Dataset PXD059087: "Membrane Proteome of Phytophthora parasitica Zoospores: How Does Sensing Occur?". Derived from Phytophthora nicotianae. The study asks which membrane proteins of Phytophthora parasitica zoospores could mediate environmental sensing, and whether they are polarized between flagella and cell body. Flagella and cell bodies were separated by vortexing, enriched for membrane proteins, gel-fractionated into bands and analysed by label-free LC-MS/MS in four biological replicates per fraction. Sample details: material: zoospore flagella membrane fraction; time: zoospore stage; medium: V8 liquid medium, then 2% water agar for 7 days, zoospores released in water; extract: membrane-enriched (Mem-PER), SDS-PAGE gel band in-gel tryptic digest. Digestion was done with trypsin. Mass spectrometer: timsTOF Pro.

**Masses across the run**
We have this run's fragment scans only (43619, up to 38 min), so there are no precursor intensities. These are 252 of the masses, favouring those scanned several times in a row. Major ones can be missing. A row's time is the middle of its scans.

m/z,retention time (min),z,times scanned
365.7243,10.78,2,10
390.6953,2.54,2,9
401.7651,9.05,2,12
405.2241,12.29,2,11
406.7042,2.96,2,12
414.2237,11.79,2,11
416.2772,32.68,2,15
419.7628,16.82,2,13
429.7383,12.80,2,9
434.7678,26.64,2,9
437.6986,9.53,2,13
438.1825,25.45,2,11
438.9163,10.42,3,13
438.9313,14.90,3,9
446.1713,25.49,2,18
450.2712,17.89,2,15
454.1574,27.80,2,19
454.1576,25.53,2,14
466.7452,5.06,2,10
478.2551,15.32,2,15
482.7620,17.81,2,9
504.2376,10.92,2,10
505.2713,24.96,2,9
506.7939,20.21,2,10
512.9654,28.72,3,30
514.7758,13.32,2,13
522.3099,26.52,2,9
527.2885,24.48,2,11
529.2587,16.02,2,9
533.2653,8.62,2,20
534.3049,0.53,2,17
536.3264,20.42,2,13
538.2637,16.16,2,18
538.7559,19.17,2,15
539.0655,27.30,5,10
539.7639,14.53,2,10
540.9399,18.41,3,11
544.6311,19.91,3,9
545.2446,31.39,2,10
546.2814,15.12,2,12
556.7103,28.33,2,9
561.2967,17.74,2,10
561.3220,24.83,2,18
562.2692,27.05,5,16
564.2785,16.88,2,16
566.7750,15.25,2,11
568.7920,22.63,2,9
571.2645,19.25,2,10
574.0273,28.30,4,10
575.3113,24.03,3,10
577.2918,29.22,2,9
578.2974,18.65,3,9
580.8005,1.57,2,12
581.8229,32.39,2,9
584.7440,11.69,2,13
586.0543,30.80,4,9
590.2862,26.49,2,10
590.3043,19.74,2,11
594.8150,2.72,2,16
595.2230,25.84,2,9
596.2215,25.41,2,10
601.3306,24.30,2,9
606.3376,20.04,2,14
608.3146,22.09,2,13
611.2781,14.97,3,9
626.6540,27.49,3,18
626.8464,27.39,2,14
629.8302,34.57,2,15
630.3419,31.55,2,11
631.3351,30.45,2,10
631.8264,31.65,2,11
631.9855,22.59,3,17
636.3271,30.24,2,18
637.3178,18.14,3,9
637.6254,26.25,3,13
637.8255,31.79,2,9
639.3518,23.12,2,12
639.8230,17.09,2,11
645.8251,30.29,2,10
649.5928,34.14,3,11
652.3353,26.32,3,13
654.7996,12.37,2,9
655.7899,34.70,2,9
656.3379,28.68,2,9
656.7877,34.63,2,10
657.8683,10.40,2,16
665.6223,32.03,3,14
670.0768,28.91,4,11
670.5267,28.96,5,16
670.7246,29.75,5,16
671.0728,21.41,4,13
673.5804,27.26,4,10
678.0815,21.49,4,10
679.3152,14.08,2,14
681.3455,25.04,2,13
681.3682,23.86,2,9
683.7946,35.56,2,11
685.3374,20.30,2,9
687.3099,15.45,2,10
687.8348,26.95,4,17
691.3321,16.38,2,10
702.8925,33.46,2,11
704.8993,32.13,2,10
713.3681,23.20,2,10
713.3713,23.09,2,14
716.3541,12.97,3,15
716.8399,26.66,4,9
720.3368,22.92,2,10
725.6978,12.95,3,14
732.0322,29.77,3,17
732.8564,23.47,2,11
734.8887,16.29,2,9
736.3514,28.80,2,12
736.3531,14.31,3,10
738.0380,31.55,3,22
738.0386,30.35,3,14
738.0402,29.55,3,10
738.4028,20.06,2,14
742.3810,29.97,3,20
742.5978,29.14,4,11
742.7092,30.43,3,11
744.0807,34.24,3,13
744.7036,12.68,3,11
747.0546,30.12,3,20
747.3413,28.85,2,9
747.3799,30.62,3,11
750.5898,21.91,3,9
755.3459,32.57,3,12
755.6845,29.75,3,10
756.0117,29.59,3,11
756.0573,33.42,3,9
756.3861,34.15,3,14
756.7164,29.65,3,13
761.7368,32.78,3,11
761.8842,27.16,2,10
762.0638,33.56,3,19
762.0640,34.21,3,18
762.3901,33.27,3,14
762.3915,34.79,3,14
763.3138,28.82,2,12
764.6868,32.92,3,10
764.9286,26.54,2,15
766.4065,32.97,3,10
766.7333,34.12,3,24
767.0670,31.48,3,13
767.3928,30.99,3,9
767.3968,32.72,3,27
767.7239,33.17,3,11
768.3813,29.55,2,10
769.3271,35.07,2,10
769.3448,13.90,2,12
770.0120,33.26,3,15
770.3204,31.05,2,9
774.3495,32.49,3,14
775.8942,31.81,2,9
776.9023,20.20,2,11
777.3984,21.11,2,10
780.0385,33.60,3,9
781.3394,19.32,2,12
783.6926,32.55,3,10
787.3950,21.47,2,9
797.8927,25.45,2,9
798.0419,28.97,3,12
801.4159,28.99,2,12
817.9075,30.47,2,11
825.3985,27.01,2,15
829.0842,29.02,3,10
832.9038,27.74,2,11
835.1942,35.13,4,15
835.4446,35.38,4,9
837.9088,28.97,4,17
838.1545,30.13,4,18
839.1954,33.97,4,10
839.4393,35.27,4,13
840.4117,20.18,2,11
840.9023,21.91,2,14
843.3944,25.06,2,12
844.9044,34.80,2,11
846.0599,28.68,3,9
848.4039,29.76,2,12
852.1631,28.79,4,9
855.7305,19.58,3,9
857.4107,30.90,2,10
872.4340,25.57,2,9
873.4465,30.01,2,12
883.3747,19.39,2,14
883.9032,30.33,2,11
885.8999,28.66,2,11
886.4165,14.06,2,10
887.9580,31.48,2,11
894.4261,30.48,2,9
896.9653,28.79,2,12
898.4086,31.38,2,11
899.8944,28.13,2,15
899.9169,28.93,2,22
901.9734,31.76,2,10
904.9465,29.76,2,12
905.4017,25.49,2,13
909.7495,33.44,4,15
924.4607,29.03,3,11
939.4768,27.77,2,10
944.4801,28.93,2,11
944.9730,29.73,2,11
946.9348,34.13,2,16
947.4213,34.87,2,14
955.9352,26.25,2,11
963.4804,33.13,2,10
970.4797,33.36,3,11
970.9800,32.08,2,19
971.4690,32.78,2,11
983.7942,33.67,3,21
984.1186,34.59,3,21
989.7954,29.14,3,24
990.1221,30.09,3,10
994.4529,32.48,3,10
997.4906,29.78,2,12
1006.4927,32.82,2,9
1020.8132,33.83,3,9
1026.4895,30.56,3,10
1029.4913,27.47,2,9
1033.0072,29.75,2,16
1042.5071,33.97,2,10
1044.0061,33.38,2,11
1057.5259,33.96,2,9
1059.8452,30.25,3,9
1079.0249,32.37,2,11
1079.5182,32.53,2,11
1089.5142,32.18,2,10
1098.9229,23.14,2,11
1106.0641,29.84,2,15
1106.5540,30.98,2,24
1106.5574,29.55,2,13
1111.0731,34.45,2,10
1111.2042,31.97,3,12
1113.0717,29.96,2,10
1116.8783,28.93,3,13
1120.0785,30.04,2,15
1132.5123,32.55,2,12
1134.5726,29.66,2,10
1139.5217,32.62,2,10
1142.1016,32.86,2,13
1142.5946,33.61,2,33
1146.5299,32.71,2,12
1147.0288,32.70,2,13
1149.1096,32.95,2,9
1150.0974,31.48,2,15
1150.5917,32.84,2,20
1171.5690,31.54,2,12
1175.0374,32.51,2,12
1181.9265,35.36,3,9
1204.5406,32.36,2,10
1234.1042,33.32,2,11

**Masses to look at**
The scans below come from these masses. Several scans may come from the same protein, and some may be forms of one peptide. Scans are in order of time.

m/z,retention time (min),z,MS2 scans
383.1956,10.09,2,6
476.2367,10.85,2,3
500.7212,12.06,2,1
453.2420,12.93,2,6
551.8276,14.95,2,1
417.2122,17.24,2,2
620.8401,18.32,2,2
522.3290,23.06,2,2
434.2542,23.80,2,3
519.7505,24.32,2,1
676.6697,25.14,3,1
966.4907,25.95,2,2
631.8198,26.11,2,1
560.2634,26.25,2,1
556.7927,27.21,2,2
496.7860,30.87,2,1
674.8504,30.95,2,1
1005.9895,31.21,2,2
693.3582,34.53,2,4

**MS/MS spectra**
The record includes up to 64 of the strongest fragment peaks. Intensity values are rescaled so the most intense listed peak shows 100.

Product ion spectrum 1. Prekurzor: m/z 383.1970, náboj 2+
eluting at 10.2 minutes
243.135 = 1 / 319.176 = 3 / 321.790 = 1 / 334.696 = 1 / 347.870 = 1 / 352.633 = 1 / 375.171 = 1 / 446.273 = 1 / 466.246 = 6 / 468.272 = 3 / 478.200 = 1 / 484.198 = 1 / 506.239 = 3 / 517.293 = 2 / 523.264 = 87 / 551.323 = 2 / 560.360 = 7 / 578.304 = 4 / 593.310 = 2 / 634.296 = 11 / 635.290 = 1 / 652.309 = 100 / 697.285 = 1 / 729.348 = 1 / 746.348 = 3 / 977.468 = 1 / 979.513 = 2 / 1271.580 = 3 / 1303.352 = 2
Ranking:
- IEGFSGR: 70%
- LEGFSGR: 30%
From: ATPase family AAA domain-containing protein 3-A (AM587_10011843, W2MJP0)
Fragment annotation, taking the likeliest candidate: 243.135 is b2 | 319.176 is y3 | 466.246 is y4 | 506.239 is y5-NH3 | 523.264 is y5 | 634.296 is y6-H2O | 635.290 is y6-NH3 | 652.309 is y6

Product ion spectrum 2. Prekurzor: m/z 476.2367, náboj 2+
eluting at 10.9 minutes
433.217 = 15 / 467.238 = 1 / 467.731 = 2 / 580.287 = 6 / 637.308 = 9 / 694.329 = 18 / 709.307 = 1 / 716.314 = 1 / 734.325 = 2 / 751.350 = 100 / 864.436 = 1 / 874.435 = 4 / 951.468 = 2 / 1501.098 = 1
Ranking: unassigned

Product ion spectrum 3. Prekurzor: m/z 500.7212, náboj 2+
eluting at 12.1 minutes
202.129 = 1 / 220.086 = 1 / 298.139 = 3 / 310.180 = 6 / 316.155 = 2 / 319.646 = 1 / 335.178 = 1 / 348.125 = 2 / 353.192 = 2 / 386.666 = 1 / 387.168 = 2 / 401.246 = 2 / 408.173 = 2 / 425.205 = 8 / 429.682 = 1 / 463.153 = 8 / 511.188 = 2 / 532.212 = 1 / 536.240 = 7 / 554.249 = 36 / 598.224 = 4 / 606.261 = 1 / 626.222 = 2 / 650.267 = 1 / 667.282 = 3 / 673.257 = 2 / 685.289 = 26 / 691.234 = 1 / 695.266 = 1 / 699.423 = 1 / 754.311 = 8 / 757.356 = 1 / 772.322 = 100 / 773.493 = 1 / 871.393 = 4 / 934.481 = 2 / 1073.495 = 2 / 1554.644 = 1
Ranking:
- EVSMEDYK: 99%
From: Glutathione peroxidase (L917_00117, W2M4D6)
Fragment annotation: 298.139 is b3-H2O | 310.180 is y2 | 316.155 is b3 | 348.125 is SME internal | 386.666 is y6^2 | 408.173 is y3-NH3 | 425.205 is y3 | 463.153 is SMED internal | 536.240 is y4-H2O | 554.249 is y4 | 667.282 is y5-H2O | 673.257 is b6-H2O | 685.289 is y5 | 754.311 is y6-H2O | 772.322 is y6 | 871.393 is y7

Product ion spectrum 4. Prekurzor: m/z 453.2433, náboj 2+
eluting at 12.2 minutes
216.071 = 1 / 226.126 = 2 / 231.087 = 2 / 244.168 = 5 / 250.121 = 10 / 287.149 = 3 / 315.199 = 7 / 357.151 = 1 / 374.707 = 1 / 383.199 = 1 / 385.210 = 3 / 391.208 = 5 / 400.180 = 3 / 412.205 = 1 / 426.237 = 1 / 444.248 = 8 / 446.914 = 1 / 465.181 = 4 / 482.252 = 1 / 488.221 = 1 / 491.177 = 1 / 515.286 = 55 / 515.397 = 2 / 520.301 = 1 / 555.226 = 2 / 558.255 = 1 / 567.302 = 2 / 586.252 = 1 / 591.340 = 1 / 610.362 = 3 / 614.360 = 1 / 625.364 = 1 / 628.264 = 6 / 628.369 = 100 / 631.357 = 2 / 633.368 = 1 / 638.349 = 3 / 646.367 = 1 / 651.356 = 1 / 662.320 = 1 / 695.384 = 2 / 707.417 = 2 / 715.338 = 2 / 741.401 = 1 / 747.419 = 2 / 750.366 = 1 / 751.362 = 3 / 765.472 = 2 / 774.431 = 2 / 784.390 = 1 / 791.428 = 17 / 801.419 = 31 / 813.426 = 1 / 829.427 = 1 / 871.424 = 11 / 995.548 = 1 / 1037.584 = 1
Ranking:
- NYLAEAPK: 99%
From: Glutathione peroxidase (L917_00117, W2M4D6)
Fragment annotation: 244.168 is y2 | 250.121 is a2 | 315.199 is y3 | 385.210 is LAEA internal | 426.237 is y4-H2O | 444.248 is y4 | 515.286 is y5 | 610.362 is y6-H2O | 628.369 is y6 | 662.320 is b6 | 791.428 is y7

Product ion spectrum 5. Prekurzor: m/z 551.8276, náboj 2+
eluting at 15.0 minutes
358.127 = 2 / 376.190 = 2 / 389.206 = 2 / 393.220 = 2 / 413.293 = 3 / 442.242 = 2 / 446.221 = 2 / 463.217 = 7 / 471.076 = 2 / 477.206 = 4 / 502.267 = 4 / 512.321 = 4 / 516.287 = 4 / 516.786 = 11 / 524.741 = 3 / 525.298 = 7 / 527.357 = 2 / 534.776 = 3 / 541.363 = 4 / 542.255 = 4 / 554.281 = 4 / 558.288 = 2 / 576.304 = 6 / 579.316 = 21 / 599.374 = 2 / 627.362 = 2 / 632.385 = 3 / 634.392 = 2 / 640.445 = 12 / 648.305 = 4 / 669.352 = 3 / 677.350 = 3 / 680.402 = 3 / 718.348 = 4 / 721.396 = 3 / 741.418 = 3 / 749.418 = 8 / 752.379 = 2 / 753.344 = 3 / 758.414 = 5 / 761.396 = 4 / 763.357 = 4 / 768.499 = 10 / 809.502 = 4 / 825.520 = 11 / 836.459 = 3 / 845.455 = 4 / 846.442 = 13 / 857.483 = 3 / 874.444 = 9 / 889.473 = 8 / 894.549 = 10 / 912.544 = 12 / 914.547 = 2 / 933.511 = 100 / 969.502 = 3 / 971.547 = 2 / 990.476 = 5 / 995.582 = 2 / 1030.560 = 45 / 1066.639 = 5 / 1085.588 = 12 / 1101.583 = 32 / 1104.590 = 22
Ranking:
- KVVVTIQGSTA: 99%
From: Secondary thiamine-phosphate synthase enzyme (L914_09739, W2NBQ3)
Fragment annotation: 463.217 is y5 | 527.357 is b5 | 558.288 is y6-H2O | 576.304 is y6 | 640.445 is b6 | 677.350 is y7 | 758.414 is y8-H2O | 768.499 is b7 | 825.520 is b8 | 857.483 is y9-H2O | 894.549 is b9-H2O | 912.544 is b9 | 995.582 is b10-H2O

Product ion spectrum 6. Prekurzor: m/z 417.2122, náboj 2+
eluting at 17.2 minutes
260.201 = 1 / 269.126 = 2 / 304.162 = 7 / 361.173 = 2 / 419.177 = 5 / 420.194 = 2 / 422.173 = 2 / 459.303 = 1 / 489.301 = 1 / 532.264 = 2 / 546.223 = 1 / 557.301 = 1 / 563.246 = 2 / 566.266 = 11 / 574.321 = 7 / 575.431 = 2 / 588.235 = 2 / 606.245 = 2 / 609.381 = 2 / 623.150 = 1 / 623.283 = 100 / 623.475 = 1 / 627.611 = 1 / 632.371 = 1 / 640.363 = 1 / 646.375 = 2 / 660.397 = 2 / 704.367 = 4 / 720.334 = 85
Ranking:
- LPGFDER: 95%
From: ATPase family AAA domain-containing protein 3-A (AM587_10011843, W2MJP0)
Fragment annotation: 304.162 is y2 | 546.223 is PGFDE internal | 566.266 is y4 | 606.245 is y5-NH3 | 623.283 is y5 | 720.334 is y6

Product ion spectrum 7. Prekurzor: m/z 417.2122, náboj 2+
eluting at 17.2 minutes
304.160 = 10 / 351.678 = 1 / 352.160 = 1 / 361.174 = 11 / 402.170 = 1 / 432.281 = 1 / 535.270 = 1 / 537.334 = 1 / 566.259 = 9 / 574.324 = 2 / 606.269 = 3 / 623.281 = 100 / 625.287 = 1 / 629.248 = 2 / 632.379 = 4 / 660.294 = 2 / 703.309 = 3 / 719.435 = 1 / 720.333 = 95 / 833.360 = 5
Same precursor as scan 6 and at about the same time. The peaks in common include scan 6's y2, y4, y5 and y6.
Ranking:
- LPGFDER: 99%
From: ATPase family AAA domain-containing protein 3-A (AM587_10011843, W2MJP0)
Fragment annotation: 304.160 is y2 | 352.160 is y6-NH3^2 | 566.259 is y4 | 623.281 is y5 | 703.309 is y6-NH3 | 720.333 is y6

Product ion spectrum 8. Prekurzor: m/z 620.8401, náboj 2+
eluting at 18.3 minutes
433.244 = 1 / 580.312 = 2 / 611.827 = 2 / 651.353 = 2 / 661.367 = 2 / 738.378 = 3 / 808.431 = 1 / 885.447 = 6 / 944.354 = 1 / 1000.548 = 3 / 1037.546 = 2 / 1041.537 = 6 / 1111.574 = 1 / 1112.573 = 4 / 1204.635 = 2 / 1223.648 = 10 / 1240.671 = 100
Ranking:
- KAGVFSAFTQGK: 99%
From: Glutathione peroxidase (L917_00117, W2M4D6)
Fragment annotation: 433.244 is y4 | 580.312 is y5 | 611.827 is parent-H2O^2 | 651.353 is y6 | 661.367 is b7 | 738.378 is y7 | 808.431 is b8 | 885.447 is y8 | 1037.546 is b10 | 1041.537 is y10 | 1112.573 is y11 | 1240.671 is parent

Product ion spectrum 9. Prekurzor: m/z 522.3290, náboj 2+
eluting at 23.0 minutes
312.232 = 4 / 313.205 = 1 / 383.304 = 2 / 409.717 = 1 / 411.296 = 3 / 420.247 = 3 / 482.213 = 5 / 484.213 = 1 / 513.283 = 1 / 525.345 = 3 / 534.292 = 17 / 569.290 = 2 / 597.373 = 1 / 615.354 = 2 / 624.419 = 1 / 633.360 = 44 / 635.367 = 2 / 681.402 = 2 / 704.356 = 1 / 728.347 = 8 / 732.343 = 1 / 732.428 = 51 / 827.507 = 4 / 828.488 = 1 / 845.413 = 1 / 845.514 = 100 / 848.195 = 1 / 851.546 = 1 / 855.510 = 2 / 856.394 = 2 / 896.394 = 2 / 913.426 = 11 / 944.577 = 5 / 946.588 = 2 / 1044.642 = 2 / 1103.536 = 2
Ranking:
- VVLVVNVSSK: 99%
From: Glutathione peroxidase (L917_00117, W2M4D6)
Fragment annotation: 312.232 is b3 | 383.304 is a4 | 411.296 is b4 | 420.247 is y4 | 534.292 is y5 | 615.354 is y6-H2O | 624.419 is b6 | 633.360 is y6 | 732.428 is y7 | 827.507 is y8-H2O | 828.488 is y8-NH3 | 845.514 is y8 | 944.577 is y9

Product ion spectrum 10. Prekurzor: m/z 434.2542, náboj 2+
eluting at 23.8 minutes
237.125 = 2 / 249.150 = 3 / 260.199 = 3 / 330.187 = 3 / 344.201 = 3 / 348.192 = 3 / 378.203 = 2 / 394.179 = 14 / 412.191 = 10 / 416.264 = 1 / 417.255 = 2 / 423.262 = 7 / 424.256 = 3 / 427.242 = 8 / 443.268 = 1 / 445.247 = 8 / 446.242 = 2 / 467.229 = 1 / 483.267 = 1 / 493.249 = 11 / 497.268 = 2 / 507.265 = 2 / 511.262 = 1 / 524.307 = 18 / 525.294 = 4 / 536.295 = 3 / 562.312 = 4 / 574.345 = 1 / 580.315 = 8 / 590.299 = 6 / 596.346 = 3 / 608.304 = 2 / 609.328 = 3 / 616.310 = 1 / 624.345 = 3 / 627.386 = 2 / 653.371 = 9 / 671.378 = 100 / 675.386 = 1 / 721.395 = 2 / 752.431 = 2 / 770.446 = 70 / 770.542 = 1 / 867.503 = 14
Ranking:
- PVFTYLK: 99%
From: Glutathione peroxidase (L917_00117, W2M4D6)
Fragment annotation: 260.199 is y2 | 344.201 is b3 | 348.192 is VFT internal | 378.203 is TYL internal | 394.179 is FTY-H2O internal | 412.191 is FTY internal | 423.262 is y3 | 427.242 is b4-H2O | 445.247 is b4 | 524.307 is y4 | 580.315 is a5 | 590.299 is b5-H2O | 608.304 is b5 | 653.371 is y5-H2O | 671.378 is y5 | 721.395 is b6 | 752.431 is y6-H2O | 770.446 is y6 | 867.503 is parent

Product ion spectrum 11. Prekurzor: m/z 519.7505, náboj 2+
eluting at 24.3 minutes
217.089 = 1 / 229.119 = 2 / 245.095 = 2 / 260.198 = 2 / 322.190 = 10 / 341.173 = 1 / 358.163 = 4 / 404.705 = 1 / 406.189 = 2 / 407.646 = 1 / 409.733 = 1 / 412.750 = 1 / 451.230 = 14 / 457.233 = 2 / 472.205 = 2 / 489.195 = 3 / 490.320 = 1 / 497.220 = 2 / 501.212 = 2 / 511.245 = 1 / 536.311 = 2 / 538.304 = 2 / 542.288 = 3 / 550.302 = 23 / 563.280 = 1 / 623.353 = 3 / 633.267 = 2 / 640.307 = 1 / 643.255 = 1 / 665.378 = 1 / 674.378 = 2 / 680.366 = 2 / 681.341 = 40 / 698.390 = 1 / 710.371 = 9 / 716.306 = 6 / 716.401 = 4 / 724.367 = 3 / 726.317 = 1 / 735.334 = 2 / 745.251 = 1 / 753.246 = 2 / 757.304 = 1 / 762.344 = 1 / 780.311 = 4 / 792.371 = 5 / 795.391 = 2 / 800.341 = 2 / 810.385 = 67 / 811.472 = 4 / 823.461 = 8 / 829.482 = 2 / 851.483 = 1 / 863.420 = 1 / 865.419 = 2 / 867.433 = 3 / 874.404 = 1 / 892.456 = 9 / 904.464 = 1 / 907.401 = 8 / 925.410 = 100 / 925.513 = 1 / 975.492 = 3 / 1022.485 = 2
Ranking:
- IDEMVEFR: 99%
From: ATPase family AAA domain-containing protein 3-A (AM587_10011843, W2MJP0)
Fragment annotation: 229.119 is b2 | 322.190 is y2 | 341.173 is y5^2 | 358.163 is b3 | 451.230 is y3 | 489.195 is b4 | 511.245 is parent-NH3^2 | 550.302 is y4 | 681.341 is y5 | 792.371 is y6-H2O | 810.385 is y6 | 907.401 is y7-H2O | 925.410 is y7

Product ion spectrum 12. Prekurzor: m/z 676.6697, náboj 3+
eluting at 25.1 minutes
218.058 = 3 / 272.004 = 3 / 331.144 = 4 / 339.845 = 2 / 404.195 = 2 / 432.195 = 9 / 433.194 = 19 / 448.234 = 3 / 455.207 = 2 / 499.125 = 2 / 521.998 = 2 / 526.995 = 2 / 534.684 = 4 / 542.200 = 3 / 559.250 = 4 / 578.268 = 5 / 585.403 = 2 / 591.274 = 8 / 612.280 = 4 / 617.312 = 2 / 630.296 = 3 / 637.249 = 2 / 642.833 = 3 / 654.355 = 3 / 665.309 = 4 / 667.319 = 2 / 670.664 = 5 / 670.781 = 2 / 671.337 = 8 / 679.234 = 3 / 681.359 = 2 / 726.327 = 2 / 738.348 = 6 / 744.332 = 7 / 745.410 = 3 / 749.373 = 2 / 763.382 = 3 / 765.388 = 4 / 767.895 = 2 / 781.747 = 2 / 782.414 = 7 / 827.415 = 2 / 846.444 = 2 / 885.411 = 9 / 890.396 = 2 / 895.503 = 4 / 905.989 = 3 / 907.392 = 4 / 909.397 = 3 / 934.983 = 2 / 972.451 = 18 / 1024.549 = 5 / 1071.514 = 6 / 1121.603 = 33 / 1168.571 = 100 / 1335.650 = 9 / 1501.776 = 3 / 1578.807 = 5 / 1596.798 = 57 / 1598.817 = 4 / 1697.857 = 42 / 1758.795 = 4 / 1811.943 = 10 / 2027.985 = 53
Ranking:
- C(+57.02)GLTPTNYPELQQLHEK: 99%
From: Glutathione peroxidase (L917_00117, W2M4D6)
Fragment annotation: 218.058 is b2 | 331.144 is b3 | 404.195 is a4 | 432.195 is b4 | 612.280 is b6-H2O | 630.296 is b6 | 642.833 is y10^2 | 654.355 is y5 | 670.664 is parent-H2O^3 | 726.327 is b7-H2O | 744.332 is b7 | 765.388 is y6-NH3 | 782.414 is y6 | 895.503 is y7 | 907.392 is b8 | 1024.549 is y8 | 1121.603 is y9 | 1578.807 is y13-H2O | 1596.798 is y13 | 1697.857 is y14 | 2027.985 is parent

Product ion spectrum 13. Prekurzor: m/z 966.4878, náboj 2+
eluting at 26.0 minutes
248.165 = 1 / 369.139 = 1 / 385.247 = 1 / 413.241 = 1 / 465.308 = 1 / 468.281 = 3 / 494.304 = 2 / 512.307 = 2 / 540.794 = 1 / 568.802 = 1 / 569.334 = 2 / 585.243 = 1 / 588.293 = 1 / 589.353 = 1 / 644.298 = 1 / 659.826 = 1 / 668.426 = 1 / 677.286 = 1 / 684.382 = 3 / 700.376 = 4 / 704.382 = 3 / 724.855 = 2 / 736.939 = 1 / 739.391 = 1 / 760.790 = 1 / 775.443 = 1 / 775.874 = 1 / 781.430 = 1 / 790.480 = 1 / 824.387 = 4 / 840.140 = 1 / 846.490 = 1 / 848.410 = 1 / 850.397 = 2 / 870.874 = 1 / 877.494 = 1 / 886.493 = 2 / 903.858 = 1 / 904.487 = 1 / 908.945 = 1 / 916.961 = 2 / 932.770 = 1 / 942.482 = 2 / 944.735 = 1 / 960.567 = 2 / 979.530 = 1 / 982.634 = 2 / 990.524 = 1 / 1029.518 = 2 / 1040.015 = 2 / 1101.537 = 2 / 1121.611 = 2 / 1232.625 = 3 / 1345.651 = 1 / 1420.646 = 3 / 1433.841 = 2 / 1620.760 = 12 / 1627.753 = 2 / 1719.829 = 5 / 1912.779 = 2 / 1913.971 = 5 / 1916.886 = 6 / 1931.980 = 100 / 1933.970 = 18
Ranking:
- VLVAEGMNQSQADEVITK: 99%
From: HAD hydrolase, family IA (L917_02981, W2LUF3)
Fragment annotation: 248.165 is y2 | 413.241 is LVAE internal | 494.304 is b5-H2O | 512.307 is b5 | 569.334 is b6 | 589.353 is y5 | 700.376 is b7 | 704.382 is y6 | 916.961 is y17^2 | 942.482 is b9 | 990.524 is y9 | 1029.518 is b10 | 1101.537 is y10-NH3 | 1232.625 is y11 | 1345.651 is y12-H2O | 1420.646 is y13 | 1620.760 is y15 | 1719.829 is y16 | 1931.980 is parent

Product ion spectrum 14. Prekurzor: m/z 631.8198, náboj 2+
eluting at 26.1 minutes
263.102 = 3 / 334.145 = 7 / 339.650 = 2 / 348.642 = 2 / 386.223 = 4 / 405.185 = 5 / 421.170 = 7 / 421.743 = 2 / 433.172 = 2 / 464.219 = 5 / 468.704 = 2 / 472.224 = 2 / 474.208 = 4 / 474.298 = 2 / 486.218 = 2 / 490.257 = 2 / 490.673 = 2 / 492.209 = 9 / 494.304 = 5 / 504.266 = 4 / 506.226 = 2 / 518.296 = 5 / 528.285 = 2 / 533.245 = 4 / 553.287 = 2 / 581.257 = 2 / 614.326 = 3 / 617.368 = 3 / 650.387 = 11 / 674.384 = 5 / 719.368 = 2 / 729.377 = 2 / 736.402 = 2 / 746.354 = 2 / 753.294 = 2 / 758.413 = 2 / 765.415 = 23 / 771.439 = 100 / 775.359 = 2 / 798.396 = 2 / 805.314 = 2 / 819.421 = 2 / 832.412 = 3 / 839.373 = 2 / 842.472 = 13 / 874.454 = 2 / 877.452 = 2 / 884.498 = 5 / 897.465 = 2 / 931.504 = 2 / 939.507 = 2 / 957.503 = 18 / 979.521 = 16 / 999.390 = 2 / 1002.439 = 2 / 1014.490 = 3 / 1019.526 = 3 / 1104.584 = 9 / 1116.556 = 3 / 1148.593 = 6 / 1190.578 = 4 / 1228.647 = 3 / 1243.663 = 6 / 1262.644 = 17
Ranking:
- SAFDAPGVTLER: 99%
From: TIR domain-containing protein (L914_15157, W2KJU3)
Fragment annotation: 263.102 is FD internal | 386.223 is y7^2 | 421.170 is b4 | 421.743 is y8^2 | 464.219 is a5 | 492.209 is b5 | 518.296 is y4 | 617.368 is y5 | 674.384 is y6 | 771.439 is y7 | 842.472 is y8 | 939.507 is y9-H2O | 957.503 is y9 | 1104.584 is y10 | 1262.644 is parent

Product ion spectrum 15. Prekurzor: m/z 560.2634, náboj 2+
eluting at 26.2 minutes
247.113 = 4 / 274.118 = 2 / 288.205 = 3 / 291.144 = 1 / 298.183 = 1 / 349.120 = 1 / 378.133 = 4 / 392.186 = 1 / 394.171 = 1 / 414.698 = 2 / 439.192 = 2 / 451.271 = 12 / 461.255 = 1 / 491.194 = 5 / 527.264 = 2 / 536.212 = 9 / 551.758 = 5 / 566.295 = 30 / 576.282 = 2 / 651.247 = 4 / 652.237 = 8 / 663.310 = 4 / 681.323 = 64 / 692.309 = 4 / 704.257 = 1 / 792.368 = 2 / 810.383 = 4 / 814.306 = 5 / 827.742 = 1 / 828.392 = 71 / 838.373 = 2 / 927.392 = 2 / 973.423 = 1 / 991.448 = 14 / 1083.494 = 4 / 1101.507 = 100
Ranking:
- QYFDDYIR: 99%
From: ATPase family AAA domain-containing protein 3-A (AM587_10011843, W2MJP0)
Fragment annotation: 274.118 is b2-H2O | 288.205 is y2 | 378.133 is FDD internal | 392.186 is DYI internal | 414.698 is y6^2 | 439.192 is b3 | 451.271 is y3 | 536.212 is b4-H2O | 566.295 is y4 | 651.247 is b5-H2O | 652.237 is b5-NH3 | 663.310 is y5-H2O | 681.323 is y5 | 810.383 is y6-H2O | 814.306 is b6-H2O | 828.392 is y6 | 927.392 is b7-H2O | 991.448 is y7

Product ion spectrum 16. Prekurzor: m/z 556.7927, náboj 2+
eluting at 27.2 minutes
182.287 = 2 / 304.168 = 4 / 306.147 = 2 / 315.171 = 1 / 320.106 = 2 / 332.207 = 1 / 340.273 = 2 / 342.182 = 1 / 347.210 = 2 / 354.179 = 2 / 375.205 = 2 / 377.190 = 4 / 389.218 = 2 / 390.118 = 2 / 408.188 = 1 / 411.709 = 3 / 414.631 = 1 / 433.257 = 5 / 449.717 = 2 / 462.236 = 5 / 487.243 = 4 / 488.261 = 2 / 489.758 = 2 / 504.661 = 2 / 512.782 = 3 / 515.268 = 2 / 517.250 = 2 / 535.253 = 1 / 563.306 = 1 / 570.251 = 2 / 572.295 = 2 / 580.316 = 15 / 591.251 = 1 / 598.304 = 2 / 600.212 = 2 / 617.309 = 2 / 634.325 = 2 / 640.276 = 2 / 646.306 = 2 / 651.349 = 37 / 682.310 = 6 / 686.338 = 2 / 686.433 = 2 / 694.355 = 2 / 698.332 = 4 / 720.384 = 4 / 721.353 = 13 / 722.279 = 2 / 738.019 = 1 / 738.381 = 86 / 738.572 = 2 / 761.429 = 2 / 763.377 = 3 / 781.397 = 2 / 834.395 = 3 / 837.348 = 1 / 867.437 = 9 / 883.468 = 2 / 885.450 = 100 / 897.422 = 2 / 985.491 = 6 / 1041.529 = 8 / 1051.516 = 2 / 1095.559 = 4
Against scan 8, the neutral mass is about 128.09 Da lighter. Recurring here: scan 8's y5, y6, y7, y8 and y10.
Ranking:
- AGVFSAFTQGK: 99%
From: Glutathione peroxidase (L917_00117, W2M4D6)
Fragment annotation: 304.168 is GVF internal | 306.147 is FSA internal | 315.171 is y3-NH3 | 347.210 is a4 | 375.205 is b4 | 462.236 is b5 | 515.268 is b6-H2O | 580.316 is y5 | 634.325 is y6-NH3 | 651.349 is y6 | 721.353 is y7-NH3 | 738.381 is y7 | 763.377 is b8-H2O | 781.397 is b8 | 867.437 is y8-H2O | 885.450 is y8 | 1041.529 is y10

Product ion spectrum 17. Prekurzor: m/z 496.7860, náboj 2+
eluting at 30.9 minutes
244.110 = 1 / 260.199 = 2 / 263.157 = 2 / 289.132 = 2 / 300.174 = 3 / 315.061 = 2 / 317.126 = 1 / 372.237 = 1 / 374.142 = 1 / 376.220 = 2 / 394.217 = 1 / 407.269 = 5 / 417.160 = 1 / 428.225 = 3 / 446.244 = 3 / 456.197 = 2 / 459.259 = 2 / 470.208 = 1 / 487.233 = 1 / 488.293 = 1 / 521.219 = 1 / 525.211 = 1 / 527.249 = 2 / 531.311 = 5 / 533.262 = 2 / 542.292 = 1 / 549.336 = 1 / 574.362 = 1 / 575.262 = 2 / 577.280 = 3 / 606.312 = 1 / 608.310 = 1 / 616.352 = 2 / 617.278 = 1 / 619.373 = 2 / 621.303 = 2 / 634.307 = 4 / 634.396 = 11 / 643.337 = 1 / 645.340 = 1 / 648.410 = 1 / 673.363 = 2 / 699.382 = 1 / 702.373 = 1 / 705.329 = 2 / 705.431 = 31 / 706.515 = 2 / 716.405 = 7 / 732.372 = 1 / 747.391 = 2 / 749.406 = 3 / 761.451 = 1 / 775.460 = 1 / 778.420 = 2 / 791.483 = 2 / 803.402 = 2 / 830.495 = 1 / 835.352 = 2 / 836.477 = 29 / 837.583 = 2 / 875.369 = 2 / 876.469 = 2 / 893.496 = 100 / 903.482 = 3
Ranking:
- VGMANLFIK: 99%
From: Secondary thiamine-phosphate synthase enzyme (L914_09739, W2NBQ3)
Fragment annotation: 260.199 is y2 | 407.269 is y3 | 446.244 is ANLF internal | 456.197 is b5-NH3 | 488.293 is NLFI internal | 634.396 is y5 | 705.431 is y6 | 836.477 is y7 | 876.469 is y8-NH3 | 893.496 is y8

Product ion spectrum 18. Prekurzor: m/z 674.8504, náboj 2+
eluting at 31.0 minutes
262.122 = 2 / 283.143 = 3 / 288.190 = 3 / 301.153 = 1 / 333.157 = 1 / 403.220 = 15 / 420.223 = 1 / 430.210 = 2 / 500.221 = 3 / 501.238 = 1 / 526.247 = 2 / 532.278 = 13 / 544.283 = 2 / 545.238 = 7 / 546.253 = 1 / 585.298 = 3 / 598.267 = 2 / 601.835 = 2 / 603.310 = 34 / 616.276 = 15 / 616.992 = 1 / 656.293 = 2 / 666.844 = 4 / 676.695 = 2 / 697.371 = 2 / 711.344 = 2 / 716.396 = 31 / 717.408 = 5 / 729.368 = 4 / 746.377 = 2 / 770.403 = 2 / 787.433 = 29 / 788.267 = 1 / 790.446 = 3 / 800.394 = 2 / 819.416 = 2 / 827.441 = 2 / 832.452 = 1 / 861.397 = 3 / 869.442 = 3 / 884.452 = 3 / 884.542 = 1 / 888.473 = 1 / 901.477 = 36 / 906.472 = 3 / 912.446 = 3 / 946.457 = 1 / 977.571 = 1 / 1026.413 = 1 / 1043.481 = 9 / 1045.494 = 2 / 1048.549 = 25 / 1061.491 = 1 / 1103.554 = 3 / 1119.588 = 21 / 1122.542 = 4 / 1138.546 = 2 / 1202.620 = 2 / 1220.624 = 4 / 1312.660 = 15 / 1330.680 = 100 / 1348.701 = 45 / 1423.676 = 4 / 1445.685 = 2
Ranking:
- QTAFNALAEDLR: 99%
From: Glutathione peroxidase (L917_00117, W2M4D6)
Fragment annotation: 283.143 is b3-H2O | 301.153 is b3 | 333.157 is AFN internal | 430.210 is b4-H2O | 532.278 is y4 | 545.238 is b5-NH3 | 585.298 is y5-H2O | 603.310 is y5 | 616.276 is b6-NH3 | 716.396 is y6 | 729.368 is b7-NH3 | 746.377 is b7 | 770.403 is y7-NH3 | 787.433 is y7 | 800.394 is b8-NH3 | 884.452 is y8-NH3 | 901.477 is y8 | 946.457 is b9 | 1043.481 is b10-H2O | 1048.549 is y9 | 1061.491 is b10 | 1119.588 is y10 | 1202.620 is y11-H2O | 1220.624 is y11

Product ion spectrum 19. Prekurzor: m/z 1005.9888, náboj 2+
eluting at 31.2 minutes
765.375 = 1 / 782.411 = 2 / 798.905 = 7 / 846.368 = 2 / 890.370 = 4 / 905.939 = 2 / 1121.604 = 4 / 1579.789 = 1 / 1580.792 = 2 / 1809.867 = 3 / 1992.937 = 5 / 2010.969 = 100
Ranking:
- C(+39.99)GLTPTNYPELQQLHEK: 35%
- another sequence or form: 65%
From: Glutathione peroxidase (L917_00117, W2M4D6), if the peptide is right
Fragment annotation: 765.375 is y6-NH3 | 782.411 is y6 | 798.905 is y13^2 | 890.370 is b8 | 1121.604 is y9 | 1579.789 is y13-NH3 | 1580.792 is y13-NH3 isotope | 2010.969 is parent

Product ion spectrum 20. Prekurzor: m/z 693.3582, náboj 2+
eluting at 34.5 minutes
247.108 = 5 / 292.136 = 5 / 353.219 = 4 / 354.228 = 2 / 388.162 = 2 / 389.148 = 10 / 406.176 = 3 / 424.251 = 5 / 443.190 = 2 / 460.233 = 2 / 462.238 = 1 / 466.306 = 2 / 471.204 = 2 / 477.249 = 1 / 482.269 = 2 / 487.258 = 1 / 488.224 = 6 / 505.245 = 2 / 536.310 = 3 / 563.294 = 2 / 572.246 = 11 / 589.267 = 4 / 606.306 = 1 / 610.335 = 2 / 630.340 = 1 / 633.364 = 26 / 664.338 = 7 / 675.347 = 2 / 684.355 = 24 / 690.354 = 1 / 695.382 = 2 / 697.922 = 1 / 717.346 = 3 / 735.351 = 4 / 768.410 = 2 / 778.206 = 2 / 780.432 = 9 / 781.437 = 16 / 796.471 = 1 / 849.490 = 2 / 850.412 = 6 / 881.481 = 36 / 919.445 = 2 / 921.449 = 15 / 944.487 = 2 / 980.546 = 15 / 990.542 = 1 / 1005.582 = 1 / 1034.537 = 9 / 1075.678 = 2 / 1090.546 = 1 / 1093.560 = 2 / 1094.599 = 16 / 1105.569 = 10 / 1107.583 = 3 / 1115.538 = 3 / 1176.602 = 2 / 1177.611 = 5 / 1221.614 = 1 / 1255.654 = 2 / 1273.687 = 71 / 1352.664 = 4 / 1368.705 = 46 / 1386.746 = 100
Ranking:
- QYNVTFPLFEK: 99%
From: Glutathione peroxidase (L917_00117, W2M4D6)
Fragment annotation: 388.162 is b3-H2O | 389.148 is b3-NH3 | 406.176 is b3 | 462.238 is NVTF internal | 477.249 is a4 | 482.269 is y8-NH3^2 | 487.258 is PLFE internal | 505.245 is b4 | 536.310 is y4 | 589.267 is b5-NH3 | 633.364 is y5 | 684.355 is parent-H2O^2 | 735.351 is b6-H2O | 780.432 is y6 | 850.412 is b7 | 881.481 is y7 | 980.546 is y8 | 1094.599 is y9 | 1221.614 is b10-H2O

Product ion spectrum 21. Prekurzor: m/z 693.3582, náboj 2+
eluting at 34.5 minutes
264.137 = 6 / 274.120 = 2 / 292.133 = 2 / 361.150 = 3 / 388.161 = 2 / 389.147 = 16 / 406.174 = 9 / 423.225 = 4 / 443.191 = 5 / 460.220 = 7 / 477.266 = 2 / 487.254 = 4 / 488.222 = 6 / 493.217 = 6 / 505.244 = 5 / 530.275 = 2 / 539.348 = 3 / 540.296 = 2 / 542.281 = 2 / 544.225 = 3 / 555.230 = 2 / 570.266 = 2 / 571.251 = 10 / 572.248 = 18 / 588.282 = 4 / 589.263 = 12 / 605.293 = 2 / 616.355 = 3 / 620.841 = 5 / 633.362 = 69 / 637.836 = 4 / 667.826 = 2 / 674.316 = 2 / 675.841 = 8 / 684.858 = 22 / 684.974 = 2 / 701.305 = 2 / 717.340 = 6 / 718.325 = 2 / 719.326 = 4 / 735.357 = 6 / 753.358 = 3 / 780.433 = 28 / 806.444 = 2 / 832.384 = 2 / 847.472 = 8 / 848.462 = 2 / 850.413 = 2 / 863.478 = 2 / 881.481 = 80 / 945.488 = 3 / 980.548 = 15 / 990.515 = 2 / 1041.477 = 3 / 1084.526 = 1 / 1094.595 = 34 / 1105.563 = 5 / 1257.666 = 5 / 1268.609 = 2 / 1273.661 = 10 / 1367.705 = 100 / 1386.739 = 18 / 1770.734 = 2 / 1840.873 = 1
Same precursor as scan 20 and at about the same time. Recurring here: scan 20's b3, b4, b7, y5, y6, y7, y8 and y9.
Ranking:
- QYNVTFPLFEK: 99%
From: Glutathione peroxidase (L917_00117, W2M4D6)
Fragment annotation: 264.137 is a2 | 274.120 is b2-H2O | 292.133 is b2 | 388.161 is b3-H2O | 389.147 is b3-NH3 | 406.174 is b3 | 423.225 is y3 | 487.254 is PLFE internal | 488.222 is b4-NH3 | 505.244 is b4 | 588.282 is b5-H2O | 589.263 is b5-NH3 | 633.362 is y5 | 684.858 is parent-NH3^2 | 735.357 is b6-H2O | 753.358 is b6 | 780.433 is y6 | 850.413 is b7 | 863.478 is y7-H2O | 881.481 is y7 | 945.488 is b8-H2O | 980.548 is y8 | 1094.595 is y9 | 1257.666 is y10

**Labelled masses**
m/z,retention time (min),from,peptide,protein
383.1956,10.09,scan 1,IEGFSGR (I or L uncertain),ATPase family AAA domain-containing protein 3-A (W2MJP0)
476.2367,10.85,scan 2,unassigned,-
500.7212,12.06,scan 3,EVSMEDYK,Glutathione peroxidase (W2M4D6)
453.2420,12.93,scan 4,NYLAEAPK,Glutathione peroxidase (W2M4D6)
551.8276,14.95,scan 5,KVVVTIQGSTA,Secondary thiamine-phosphate synthase enzyme (W2NBQ3)
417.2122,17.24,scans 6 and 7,LPGFDER,ATPase family AAA domain-containing protein 3-A (W2MJP0)
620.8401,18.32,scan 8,KAGVFSAFTQGK,Glutathione peroxidase (W2M4D6)
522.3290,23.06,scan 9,VVLVVNVSSK,Glutathione peroxidase (W2M4D6)
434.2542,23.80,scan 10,PVFTYLK,Glutathione peroxidase (W2M4D6)
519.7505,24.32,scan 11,IDEMVEFR,ATPase family AAA domain-containing protein 3-A (W2MJP0)
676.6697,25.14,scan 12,C(+57.02)GLTPTNYPELQQLHEK,Glutathione peroxidase (W2M4D6)
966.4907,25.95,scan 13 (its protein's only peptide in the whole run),VLVAEGMNQSQADEVITK,"HAD hydrolase, family IA (W2LUF3) (rests on one peptide)"
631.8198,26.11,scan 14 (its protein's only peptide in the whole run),SAFDAPGVTLER,TIR domain-containing protein (W2KJU3) (rests on one peptide)
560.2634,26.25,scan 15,QYFDDYIR,ATPase family AAA domain-containing protein 3-A (W2MJP0)
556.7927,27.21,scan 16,AGVFSAFTQGK,Glutathione peroxidase (W2M4D6)
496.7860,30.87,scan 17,VGMANLFIK,Secondary thiamine-phosphate synthase enzyme (W2NBQ3)
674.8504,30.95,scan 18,QTAFNALAEDLR,Glutathione peroxidase (W2M4D6)
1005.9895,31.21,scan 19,C(+39.99)GLTPTNYPELQQLHEK (only a guess),"Glutathione peroxidase (W2M4D6), if the peptide is right"
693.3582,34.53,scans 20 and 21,QYNVTFPLFEK,Glutathione peroxidase (W2M4D6)

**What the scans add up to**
- Scans 1, 6, 7, 11 and 15: 4 peptides of ATPase family AAA domain-containing protein 3-A (AM587_10011843, W2MJP0). These scans cover residues 462-476, 482-489 and 516-522 of its 584 residues.
- Scans 3, 4, 8, 9, 10, 12, 16, 18, 20 and 21: 9 peptides of Glutathione peroxidase (L917_00117, W2M4D6). These scans cover residues 12-23, 190-197, 237-248, 353-360, 363-389, 422-432 and 442-448 of its 561 residues. Scan 19 may belong here too.
- Scans 5 and 17: 2 peptides of Secondary thiamine-phosphate synthase enzyme (L914_09739, W2NBQ3). These scans cover residues 37-45 and 140-150 of its 150 residues.